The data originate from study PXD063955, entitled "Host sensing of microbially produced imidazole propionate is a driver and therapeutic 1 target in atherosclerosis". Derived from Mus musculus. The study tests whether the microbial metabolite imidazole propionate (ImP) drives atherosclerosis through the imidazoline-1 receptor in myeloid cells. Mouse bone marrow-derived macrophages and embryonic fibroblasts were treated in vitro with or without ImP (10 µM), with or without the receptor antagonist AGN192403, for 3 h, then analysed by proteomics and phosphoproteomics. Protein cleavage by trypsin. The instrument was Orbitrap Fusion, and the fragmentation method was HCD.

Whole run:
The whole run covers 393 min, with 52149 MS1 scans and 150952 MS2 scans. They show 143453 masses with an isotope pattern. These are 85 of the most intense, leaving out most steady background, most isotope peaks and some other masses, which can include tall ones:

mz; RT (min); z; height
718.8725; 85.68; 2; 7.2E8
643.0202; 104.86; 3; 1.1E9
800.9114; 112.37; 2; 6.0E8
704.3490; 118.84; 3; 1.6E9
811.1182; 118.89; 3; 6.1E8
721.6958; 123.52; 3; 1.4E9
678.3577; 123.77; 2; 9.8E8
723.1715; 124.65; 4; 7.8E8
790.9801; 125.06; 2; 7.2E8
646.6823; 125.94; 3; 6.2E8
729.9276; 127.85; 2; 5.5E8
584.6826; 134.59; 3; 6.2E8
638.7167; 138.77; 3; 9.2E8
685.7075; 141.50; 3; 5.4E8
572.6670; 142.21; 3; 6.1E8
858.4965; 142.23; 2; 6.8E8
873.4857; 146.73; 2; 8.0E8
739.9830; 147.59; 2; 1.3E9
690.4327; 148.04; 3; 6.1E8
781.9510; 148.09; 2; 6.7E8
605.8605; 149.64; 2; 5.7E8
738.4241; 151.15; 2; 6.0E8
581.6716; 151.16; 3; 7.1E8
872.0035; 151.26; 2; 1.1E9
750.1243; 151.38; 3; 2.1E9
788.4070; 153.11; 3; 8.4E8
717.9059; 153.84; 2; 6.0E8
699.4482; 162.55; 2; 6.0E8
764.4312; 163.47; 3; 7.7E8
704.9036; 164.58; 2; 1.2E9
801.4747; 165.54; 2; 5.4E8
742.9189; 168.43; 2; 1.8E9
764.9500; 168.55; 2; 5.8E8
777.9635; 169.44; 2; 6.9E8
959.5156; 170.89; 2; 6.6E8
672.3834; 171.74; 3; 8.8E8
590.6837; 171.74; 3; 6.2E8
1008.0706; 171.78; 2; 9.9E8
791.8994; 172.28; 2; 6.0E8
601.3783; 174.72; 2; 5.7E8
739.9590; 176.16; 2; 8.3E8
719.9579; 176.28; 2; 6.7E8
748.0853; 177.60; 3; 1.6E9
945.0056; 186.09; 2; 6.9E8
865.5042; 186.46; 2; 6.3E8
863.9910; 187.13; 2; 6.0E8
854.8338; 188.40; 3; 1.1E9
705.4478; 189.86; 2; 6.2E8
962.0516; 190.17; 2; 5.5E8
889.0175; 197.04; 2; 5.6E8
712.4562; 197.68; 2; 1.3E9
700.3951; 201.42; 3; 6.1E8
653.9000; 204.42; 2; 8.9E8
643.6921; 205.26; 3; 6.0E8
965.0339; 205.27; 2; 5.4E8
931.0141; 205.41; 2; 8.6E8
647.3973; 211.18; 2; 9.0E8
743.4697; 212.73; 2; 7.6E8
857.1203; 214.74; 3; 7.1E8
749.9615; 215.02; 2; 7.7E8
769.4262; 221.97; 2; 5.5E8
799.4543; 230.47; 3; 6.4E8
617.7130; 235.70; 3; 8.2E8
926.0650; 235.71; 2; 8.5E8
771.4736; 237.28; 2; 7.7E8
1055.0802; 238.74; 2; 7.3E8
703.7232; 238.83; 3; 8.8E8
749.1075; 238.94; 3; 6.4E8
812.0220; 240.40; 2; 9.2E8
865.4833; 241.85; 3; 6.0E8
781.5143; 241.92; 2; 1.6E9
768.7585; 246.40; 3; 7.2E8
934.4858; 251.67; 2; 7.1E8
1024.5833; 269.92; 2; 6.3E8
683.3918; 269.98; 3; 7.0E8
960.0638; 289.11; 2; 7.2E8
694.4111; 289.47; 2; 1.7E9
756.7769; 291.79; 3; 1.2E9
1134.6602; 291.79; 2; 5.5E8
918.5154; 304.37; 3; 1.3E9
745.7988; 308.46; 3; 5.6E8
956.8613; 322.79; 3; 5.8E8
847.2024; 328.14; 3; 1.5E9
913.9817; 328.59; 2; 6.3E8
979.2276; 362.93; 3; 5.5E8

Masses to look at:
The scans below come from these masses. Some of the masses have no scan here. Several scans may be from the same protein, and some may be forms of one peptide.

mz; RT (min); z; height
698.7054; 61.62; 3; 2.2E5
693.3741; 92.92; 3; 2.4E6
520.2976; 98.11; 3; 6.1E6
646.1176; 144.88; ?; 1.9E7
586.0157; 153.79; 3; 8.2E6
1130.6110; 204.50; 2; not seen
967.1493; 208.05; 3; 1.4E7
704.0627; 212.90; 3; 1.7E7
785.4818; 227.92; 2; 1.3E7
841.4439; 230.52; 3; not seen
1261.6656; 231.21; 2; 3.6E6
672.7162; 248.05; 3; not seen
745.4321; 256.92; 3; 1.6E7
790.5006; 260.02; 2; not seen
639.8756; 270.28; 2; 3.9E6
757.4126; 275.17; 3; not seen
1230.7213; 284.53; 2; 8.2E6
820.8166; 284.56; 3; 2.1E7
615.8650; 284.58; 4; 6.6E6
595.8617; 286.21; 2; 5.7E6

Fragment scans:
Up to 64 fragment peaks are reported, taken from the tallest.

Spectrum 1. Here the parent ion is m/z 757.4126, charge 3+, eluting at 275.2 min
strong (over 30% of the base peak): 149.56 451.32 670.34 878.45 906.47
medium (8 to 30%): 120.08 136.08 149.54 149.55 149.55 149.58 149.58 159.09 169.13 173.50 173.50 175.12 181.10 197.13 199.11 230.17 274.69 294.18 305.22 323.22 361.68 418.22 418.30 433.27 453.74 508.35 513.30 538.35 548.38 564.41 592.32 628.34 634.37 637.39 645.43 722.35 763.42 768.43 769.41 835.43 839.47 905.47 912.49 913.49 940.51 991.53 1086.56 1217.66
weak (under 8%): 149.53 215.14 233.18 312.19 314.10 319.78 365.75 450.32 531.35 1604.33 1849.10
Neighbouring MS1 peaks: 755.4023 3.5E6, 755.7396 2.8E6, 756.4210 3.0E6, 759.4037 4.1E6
Top candidate: [TMTpro]-QC[Carbamidomethyl]ELAPTLLTAMEGK[TMTpro], 90%
From: Proteasome adapter and scaffold protein ECM29 (Ecpas, Q6PDI5)
Fragment matches:
- 906.47: b5
- 451.32: y1
- 508.35: y2
- 722.35: b3
- 835.43: b4
- 768.43: y4
- 637.39: y3
- 305.22: cleaved tag
- 839.47: y5
- 1086.56: b7-18
- 634.37: y9(2+)
- 940.51: y6
- 1217.66: b8
- 294.18: int PTL-18
- 433.27: b1
- 312.19: int PTL

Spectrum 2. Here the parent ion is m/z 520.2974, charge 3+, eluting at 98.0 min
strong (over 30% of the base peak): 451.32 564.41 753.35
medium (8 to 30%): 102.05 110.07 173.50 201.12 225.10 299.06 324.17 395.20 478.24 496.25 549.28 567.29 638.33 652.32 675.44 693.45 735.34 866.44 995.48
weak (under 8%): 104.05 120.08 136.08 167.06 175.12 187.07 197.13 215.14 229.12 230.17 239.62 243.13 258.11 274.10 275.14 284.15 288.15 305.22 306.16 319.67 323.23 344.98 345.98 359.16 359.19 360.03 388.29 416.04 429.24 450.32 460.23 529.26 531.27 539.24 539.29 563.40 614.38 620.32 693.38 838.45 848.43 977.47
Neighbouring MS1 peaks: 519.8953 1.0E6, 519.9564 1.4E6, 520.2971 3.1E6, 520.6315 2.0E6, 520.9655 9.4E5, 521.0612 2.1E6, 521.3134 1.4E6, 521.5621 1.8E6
Top candidate: HSVATAADLELK[TMTpro], 99%
From: Proteasome adapter and scaffold protein ECM29 (Ecpas, Q6PDI5)
Fragment matches:
- 451.32: y1
- 753.35: b8
- 564.41: y2
- 567.29: b6
- 110.07: Imm-H
- 693.45: y3
- 395.20: b4
- 478.24: b5-18
- 549.28: b6-18
- 225.10: b2
- 735.34: b8-18
- 324.17: b3
- 638.33: b7
- 496.25: b5
- 102.05: Imm-E
- 866.44: b9
- 201.12: int DL-28
- 995.48: b10
- 675.44: y3-18
- 275.14: b6-18(2+)
- 305.22: cleaved tag
- 215.14: int LE-28
- 187.07: int AD
- 243.13: int LE
- 620.32: b7-18
- 229.12: int DL
- 848.43: b9-18
- 258.11: int AAD
- 838.45: a9
- 284.15: b6(2+)
- 319.67: b7(2+)
- 977.47: b10-18
- 306.16: b3-18
- 539.29: a6
- 359.16: int TAAD
- 239.62: b5-18(2+)
- 359.19: int SVAT

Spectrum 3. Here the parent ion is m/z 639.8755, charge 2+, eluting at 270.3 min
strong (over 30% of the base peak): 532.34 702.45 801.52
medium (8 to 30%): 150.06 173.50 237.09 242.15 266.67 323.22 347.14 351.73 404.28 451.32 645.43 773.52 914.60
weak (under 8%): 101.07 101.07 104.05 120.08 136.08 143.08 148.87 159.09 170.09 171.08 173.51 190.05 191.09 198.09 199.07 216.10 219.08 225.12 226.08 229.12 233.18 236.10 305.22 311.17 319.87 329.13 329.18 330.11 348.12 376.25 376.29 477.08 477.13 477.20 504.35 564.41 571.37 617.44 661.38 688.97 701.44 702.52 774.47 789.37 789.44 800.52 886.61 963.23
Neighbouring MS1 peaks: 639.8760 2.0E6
Top candidate: [TMTpro]-VQLGVLQSM, 99%
From: Proteasome adapter and scaffold protein ECM29 (Ecpas, Q6PDI5)
Fragment matches:
- 702.45: b4
- 801.52: b5
- 532.34: b2
- 404.28: b1
- 773.52: a5
- 914.60: b6
- 645.43: b3
- 150.06: y1
- 242.15: int QL
- 237.09: y2
- 347.14: y3-18
- 101.07: Imm-Q
- 376.29: a1
- 305.22: cleaved tag
- 198.09: int QS-18
- 216.10: int QS
- 104.05: Imm-M
- 886.61: a6
- 348.12: y3-17
- 504.35: a2
- 219.08: y2-18
- 617.44: a3
- 311.17: int LQS-18
- 329.18: int LQS

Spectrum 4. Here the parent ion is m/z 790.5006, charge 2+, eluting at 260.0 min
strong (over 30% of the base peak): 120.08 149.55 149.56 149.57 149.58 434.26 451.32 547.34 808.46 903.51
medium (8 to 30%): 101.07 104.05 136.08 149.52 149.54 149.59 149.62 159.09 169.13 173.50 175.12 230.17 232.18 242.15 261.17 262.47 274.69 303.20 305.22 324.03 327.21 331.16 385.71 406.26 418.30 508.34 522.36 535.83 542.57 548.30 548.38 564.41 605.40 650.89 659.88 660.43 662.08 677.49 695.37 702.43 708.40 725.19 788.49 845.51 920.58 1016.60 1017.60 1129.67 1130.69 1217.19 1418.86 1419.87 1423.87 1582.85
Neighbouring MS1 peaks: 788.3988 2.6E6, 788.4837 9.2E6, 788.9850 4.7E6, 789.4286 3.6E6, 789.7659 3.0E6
Top candidate: [TMTpro]-EILQDLIK[TMTpro], 99%
From: Proteasome adapter and scaffold protein ECM29 (Ecpas, Q6PDI5)
Fragment matches:
- 451.32: y1
- 903.51: b5
- 547.34: b2
- 434.26: b1
- 305.22: cleaved tag
- 1017.60: b6 13C
- 564.41: y2
- 1016.60: b6
- 920.58: y5
- 406.26: a1
- 677.49: y3
- 101.07: Imm-Q
- 1129.67: b7
- 788.49: b4
- 660.43: b3

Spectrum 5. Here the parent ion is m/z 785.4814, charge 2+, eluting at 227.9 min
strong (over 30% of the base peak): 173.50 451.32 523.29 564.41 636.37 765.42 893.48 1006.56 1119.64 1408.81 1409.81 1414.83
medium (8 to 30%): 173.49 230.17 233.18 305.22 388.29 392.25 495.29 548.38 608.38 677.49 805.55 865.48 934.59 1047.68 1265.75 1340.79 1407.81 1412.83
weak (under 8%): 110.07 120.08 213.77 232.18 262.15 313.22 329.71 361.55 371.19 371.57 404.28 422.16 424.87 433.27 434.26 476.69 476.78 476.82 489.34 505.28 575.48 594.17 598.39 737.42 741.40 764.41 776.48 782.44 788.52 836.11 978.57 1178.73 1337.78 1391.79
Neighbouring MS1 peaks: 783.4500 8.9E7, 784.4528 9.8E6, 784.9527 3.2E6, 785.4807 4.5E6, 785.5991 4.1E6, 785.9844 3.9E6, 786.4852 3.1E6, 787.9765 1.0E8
Top candidate: [TMTpro]-SMIEQLIK[TMTpro], 99%
From: Proteasome adapter and scaffold protein ECM29 (Ecpas, Q6PDI5)
Fragment matches:
- 451.32: y1
- 893.48: b5
- 1006.56: b6
- 564.41: y2
- 1119.64: b7
- 765.42: b4
- 523.29: b2
- 636.37: b3
- 677.49: y3
- 392.25: b1
- 934.59: y5
- 305.22: cleaved tag
- 805.55: y4
- 495.29: a2
- 608.38: a3
- 865.48: a5
- 1047.68: y6
- 978.57: a6
- 371.19: int IEQ
- 776.48: p-18(2+)
- 788.52: y4-17
- 737.42: a4
- 505.28: b2-18

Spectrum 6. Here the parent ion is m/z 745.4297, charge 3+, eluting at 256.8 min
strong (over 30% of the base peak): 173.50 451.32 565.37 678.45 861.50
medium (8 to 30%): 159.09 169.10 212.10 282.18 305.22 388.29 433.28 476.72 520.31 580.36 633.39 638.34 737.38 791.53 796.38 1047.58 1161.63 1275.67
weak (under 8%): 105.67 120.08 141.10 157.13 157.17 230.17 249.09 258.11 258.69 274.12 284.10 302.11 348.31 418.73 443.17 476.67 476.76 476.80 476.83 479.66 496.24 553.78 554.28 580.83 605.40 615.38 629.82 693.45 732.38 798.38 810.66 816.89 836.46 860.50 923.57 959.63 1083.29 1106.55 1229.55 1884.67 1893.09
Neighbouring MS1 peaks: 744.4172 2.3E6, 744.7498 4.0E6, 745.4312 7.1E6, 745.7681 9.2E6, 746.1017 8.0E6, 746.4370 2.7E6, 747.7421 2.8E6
Top candidate: [TMTpro]-QSLIDWNNPAIINK[TMTpro], 99%
From: Proteasome adapter and scaffold protein ECM29 (Ecpas, Q6PDI5)
Fragment matches:
- 861.50: b5
- 678.45: y3
- 451.32: y1
- 565.37: y2
- 159.09: Imm-W
- 633.39: b3
- 791.53: y4
- 1275.67: b8
- 212.10: int NP
- 169.10: int PA
- 1161.63: b7
- 433.28: b1
- 282.18: int PAI
- 305.22: cleaved tag
- 520.31: b2
- 1047.58: b6
- 959.63: y6
- 605.40: a3
- 141.10: int PA-28
- 274.12: int DW-28
- 615.38: b3-18
- 302.11: int DW

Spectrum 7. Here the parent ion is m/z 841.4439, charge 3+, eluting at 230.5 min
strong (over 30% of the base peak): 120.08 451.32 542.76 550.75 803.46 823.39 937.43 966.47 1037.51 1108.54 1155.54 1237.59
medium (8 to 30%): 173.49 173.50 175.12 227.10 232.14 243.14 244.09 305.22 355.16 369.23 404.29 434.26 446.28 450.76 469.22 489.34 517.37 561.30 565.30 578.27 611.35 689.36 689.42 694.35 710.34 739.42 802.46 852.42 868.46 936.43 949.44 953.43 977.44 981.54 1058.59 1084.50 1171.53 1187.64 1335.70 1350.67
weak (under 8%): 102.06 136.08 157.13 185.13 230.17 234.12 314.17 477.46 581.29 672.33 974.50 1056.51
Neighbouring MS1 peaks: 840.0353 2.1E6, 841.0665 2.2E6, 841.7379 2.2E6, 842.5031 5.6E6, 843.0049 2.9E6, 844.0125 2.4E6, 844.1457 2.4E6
Top candidate: [TMTpro]-VIGDNPWTPEQLEQC[Carbamidomethyl]K[TMTpro], 99%
From: Proteasome adapter and scaffold protein ECM29 (Ecpas, Q6PDI5)
Fragment matches:
- 803.46: b5
- 966.47: y13-17(2+)
- 451.32: y1
- 689.42: b4
- 404.29: b1
- 355.16: int PEQ
- 1335.70: y8
- 611.35: y2
- 868.46: y4
- 739.42: y3
- 981.54: y5
- 517.37: b2
- 1187.64: b8
- 305.22: cleaved tag
- 102.06: Imm-E

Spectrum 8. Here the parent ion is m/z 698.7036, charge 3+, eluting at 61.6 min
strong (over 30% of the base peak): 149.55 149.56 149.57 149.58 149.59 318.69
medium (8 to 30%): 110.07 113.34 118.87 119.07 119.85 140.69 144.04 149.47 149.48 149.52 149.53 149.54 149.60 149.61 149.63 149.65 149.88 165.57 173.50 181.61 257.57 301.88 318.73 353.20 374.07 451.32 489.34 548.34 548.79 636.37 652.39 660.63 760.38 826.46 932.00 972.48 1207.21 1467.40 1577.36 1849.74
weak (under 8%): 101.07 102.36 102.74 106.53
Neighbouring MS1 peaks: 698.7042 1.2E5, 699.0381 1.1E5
Top candidate: [TMTpro]-ALM[Oxidation]SSSQATASSSNK[TMTpro], 90%
From: Proteasome adapter and scaffold protein ECM29 (Ecpas, Q6PDI5)
Fragment matches:
- 489.34: b2
- 826.46: y5
- 652.39: y3
- 636.37: b3
- 451.32: y1
- 548.34: y2-17
- 101.07: Imm-Q

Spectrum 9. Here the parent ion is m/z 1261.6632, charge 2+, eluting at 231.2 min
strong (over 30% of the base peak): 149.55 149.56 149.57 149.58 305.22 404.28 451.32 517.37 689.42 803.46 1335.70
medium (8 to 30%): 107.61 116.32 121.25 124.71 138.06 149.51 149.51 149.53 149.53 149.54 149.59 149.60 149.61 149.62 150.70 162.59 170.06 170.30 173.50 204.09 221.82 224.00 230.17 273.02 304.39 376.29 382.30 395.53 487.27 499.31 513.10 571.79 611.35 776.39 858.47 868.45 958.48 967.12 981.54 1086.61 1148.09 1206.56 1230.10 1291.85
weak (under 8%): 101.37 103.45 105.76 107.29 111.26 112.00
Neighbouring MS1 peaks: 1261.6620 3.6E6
Same neutral mass as scan 7, in a different charge state. Recurring here: that scan's b2, b4, b5, y1, y2, y4, y5 and y8.
Top candidate: [TMTpro]-VIGDNPWTPEQLEQC[Carbamidomethyl]K[TMTpro], 99%
From: Proteasome adapter and scaffold protein ECM29 (Ecpas, Q6PDI5)
Fragment matches:
- 404.28: b1
- 517.37: b2
- 689.42: b4
- 803.46: b5
- 1335.70: y8
- 451.32: y1
- 305.22: cleaved tag
- 611.35: y2
- 868.45: y4
- 376.29: a1
- 981.54: y5

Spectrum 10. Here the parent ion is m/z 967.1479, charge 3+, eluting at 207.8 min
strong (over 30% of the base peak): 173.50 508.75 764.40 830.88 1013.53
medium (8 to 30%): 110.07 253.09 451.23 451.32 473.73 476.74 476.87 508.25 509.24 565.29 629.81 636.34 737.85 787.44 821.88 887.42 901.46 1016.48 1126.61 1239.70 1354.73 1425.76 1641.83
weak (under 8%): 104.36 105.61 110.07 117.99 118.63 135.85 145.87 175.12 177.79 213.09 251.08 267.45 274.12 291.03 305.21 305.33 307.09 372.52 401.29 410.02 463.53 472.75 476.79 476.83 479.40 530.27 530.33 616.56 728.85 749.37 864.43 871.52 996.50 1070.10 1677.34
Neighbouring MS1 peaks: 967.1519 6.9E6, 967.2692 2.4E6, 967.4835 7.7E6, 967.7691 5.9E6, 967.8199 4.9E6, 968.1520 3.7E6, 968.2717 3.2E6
Top candidate: [TMTpro]-MAEQHDLETDADLLPEQEEIIR, 99%
From: Proteasome adapter and scaffold protein ECM29 (Ecpas, Q6PDI5)
Fragment matches:
- 1013.53: y8
- 508.75: b6(2+)
- 830.88: b12(2+)
- 764.40: b4
- 565.29: b7(2+)
- 737.85: b10(2+)
- 110.07: Imm-H
- 629.81: b8(2+)
- 636.34: b3
- 1239.70: y10
- 821.88: b12-18(2+)
- 1126.61: y9
- 887.42: b13(2+)
- 253.09: int HD
- 901.46: b5
- 787.44: y6
- 1354.73: y11
- 1016.48: b6
- 1425.76: y12
- 1641.83: y14
- 451.23: b5(2+)
- 305.21: cleaved tag
- 728.85: b10-18(2+)
- 175.12: y1
- 996.50: y8-17
- 401.29: y3
- 530.33: y4

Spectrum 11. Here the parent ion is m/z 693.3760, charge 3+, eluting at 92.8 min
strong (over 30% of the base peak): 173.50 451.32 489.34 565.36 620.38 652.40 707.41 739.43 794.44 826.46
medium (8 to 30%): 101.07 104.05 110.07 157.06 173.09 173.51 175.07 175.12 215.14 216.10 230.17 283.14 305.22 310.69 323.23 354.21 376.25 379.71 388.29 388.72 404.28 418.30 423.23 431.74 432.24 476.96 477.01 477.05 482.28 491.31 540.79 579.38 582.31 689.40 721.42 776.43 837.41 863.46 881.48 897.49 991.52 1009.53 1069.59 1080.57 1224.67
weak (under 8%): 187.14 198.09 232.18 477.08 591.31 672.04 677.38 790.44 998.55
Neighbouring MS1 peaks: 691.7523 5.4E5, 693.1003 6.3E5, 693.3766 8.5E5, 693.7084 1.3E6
Compared with scan 8, the neutral mass is about 15.98 Da lighter. Recurring here: that scan's b2, y1, y3 and y5. Shifted by that mass: scan 8's b3 to 620.38.
Top candidate: [TMTpro]-ALMSSSQATASSSNK[TMTpro], 99%
From: Proteasome adapter and scaffold protein ECM29 (Ecpas, Q6PDI5)
Fragment matches:
- 620.38: b3
- 826.46: y5
- 707.41: b4
- 652.40: y3
- 489.34: b2
- 451.32: y1
- 794.44: b5
- 739.43: y4
- 565.36: y2
- 881.48: b6
- 376.25: b1
- 689.40: b4-18
- 776.43: b5-18
- 305.22: cleaved tag
- 863.46: b6-18
- 1009.53: b7
- 216.10: int SQ
- 1080.57: b8
- 897.49: y6
- 991.52: b7-18
- 101.07: Imm-Q
- 173.09: int AT
- 721.42: y4-18
- 104.05: Imm-M
- 175.07: int SS
- 1069.59: y8
- 157.06: int SS-18
- 998.55: y7
- 198.09: int SQ-18

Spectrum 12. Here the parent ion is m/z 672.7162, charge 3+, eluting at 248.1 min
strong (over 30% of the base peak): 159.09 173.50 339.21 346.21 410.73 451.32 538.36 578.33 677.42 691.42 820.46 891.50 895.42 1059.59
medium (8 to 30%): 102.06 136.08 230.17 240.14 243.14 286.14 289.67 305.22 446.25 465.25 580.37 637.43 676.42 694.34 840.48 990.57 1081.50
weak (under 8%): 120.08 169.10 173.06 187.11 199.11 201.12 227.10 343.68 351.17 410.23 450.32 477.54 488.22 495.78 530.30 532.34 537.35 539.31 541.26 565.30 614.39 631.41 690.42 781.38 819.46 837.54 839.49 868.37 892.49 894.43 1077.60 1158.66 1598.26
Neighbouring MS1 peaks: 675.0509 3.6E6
Top candidate: [TMTpro]-C[Carbamidomethyl]LLEAVSVYPEK[TMTpro], 99%
From: Proteasome adapter and scaffold protein ECM29 (Ecpas, Q6PDI5)
Fragment matches:
- 677.42: y3
- 820.46: b4
- 451.32: y1
- 891.50: b5
- 339.21: y3(2+)
- 578.33: b2
- 691.42: b3
- 1059.59: b7-18
- 840.48: y4
- 580.37: y2
- 136.08: Imm-Y
- 990.57: b6
- 465.25: b1
- 243.14: int LE
- 102.06: Imm-E
- 305.22: cleaved tag
- 1158.66: b8-18
- 199.11: int PE-28
- 1077.60: b7
- 169.10: int VS-18
- 227.10: int PE
- 187.11: int VS

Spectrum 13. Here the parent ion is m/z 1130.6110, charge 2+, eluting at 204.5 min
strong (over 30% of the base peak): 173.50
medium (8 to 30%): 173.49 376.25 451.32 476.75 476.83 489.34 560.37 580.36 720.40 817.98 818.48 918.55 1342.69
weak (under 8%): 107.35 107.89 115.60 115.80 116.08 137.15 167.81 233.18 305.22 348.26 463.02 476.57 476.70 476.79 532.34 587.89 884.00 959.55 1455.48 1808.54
Top candidate: [TMTpro]-AIAC[Carbamidomethyl]VVTAC[Carbamidomethyl]STELEK[TMTpro], 99%
From: Proteasome adapter and scaffold protein ECM29 (Ecpas, Q6PDI5)
Fragment matches:
- 376.25: b1
- 451.32: y1
- 918.55: b6
- 489.34: b2
- 720.40: b4
- 1342.69: y9
- 560.37: b3
- 580.36: y2
- 305.22: cleaved tag
- 348.26: a1

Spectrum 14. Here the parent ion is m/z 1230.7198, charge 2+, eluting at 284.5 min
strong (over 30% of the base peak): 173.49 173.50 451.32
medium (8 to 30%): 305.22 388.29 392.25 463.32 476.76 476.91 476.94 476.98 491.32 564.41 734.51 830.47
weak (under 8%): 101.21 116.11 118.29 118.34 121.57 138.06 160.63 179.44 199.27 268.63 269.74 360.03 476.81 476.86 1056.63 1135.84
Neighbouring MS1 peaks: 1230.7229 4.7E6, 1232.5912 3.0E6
Top candidate: [TMTpro]-SVPNQPTTNEILQAVLK[TMTpro], 90%
From: Proteasome adapter and scaffold protein ECM29 (Ecpas, Q6PDI5)
Fragment matches:
- 451.32: y1
- 491.32: b2
- 392.25: b1
- 564.41: y2
- 734.51: y4
- 305.22: cleaved tag
- 830.47: b5
- 463.32: a2

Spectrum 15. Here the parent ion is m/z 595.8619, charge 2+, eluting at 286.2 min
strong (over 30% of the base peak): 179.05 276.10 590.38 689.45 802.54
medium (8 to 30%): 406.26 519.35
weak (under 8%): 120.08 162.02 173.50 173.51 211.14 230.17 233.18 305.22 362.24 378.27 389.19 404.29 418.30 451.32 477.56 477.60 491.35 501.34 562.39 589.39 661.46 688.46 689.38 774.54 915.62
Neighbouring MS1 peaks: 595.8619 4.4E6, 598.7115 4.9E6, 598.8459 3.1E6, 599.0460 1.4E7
Top candidate: [TMTpro]-TIAVLLPC[Carbamidomethyl], 99%
From: Proteasome adapter and scaffold protein ECM29 (Ecpas, Q6PDI5)
Fragment matches:
- 276.10: y2
- 689.45: b4
- 590.38: b3
- 179.05: y1
- 802.54: b5
- 406.26: b1
- 519.35: b2
- 661.46: a4
- 915.62: b6
- 774.54: a5
- 491.35: a2
- 501.34: b2-18
- 562.39: a3
- 389.19: y3
- 305.22: cleaved tag
- 378.27: a1
- 211.14: int LP

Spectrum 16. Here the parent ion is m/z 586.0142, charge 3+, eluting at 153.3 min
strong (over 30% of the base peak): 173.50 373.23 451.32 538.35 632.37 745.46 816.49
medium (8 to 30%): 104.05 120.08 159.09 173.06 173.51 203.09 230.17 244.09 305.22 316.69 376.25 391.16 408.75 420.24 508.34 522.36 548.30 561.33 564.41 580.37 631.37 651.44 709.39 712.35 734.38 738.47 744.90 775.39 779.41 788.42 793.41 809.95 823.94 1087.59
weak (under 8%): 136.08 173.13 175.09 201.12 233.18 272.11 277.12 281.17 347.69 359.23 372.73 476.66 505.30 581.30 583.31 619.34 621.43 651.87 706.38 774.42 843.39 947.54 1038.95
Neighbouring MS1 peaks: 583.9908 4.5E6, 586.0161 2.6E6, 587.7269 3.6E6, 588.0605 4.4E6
Top candidate: [TMTpro]-AQGAIAMASISK[TMTpro], 99%
From: Proteasome adapter and scaffold protein ECM29 (Ecpas, Q6PDI5)
Fragment matches:
- 451.32: y1
- 632.37: b4
- 538.35: y2
- 816.49: b6
- 745.46: b5
- 651.44: y3
- 104.05: Imm-M
- 738.47: y4
- 1087.59: b9-18
- 561.33: b3
- 376.25: b1
- 305.22: cleaved tag
- 203.09: int AM
- 947.54: b7
- 201.12: int SI
- 175.09: int AM-28
- 173.13: int SI-28

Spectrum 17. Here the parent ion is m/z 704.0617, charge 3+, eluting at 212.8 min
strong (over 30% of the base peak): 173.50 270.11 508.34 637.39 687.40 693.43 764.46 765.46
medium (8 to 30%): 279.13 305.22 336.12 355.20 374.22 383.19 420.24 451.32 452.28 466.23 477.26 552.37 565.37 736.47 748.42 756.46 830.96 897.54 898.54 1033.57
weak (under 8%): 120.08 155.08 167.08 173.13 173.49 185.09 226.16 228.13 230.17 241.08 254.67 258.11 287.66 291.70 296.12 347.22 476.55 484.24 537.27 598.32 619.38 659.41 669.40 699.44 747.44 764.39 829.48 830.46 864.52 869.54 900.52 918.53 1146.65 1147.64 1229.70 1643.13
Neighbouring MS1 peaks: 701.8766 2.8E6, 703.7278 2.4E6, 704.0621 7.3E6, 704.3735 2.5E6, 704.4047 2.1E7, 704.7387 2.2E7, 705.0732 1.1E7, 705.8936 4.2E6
Top candidate: [TMTpro]-N[Deamidated]GPLPIPSEGSGFTK[TMTpro], 99%
From: Proteasome adapter and scaffold protein ECM29 (Ecpas, Q6PDI5)
Fragment matches:
- 687.40: b4
- 451.32: y1
- 420.24: b1
- 552.37: y2
- 897.54: b6
- 756.46: y4
- 305.22: cleaved tag
- 477.26: b2
- 659.41: a4
- 120.08: Imm-F
- 900.52: y6
- 699.44: y3
- 869.54: a6
- 598.32: y9-18(2+)
- 226.16: y1(2+)
- 669.40: b4-18

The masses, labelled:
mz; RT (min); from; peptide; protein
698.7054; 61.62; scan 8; [TMTpro]-ALM[Oxidation]SSSQATASSSNK[TMTpro]; Ecpas
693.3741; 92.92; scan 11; [TMTpro]-ALMSSSQATASSSNK[TMTpro]; Ecpas
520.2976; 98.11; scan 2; HSVATAADLELK[TMTpro]; Ecpas
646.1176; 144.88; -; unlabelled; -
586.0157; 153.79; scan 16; [TMTpro]-AQGAIAMASISK[TMTpro]; Ecpas
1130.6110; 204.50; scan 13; [TMTpro]-AIAC[Carbamidomethyl]VVTAC[Carbamidomethyl]STELEK[TMTpro]; Ecpas
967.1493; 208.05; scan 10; [TMTpro]-MAEQHDLETDADLLPEQEEIIR; Ecpas
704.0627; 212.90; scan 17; [TMTpro]-N[Deamidated]GPLPIPSEGSGFTK[TMTpro]; Ecpas
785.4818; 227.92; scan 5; [TMTpro]-SMIEQLIK[TMTpro]; Ecpas
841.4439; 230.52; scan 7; [TMTpro]-VIGDNPWTPEQLEQC[Carbamidomethyl]K[TMTpro]; Ecpas
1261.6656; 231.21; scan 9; [TMTpro]-VIGDNPWTPEQLEQC[Carbamidomethyl]K[TMTpro]; Ecpas
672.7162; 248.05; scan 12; [TMTpro]-C[Carbamidomethyl]LLEAVSVYPEK[TMTpro]; Ecpas
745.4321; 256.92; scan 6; [TMTpro]-QSLIDWNNPAIINK[TMTpro]; Ecpas
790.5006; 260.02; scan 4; [TMTpro]-EILQDLIK[TMTpro]; Ecpas
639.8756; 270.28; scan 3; [TMTpro]-VQLGVLQSM; Ecpas
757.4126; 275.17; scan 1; [TMTpro]-QC[Carbamidomethyl]ELAPTLLTAMEGK[TMTpro]; Ecpas
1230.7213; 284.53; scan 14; [TMTpro]-SVPNQPTTNEILQAVLK[TMTpro]; Ecpas
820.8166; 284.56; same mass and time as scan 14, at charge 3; [TMTpro]-SVPNQPTTNEILQAVLK[TMTpro]; Ecpas
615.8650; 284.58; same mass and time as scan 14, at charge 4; [TMTpro]-SVPNQPTTNEILQAVLK[TMTpro]; Ecpas
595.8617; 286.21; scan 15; [TMTpro]-TIAVLLPC[Carbamidomethyl]; Ecpas

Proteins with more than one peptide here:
- Scans 1, 2, 3, 4, 5, 6, 7, 8, 9, 10, 11, 12, 13, 14, 15, 16 and 17: 15 peptides of Proteasome adapter and scaffold protein ECM29 (Ecpas, Q6PDI5). These scans cover residues 109-123, 224-239, 269-280, 283-296, 627-641, 670-681, 726-733, 766-787, 818-832, 1157-1164, 1245-1252, 1540-1551, 1586-1617 and 1727-1735 of its 1840 residues.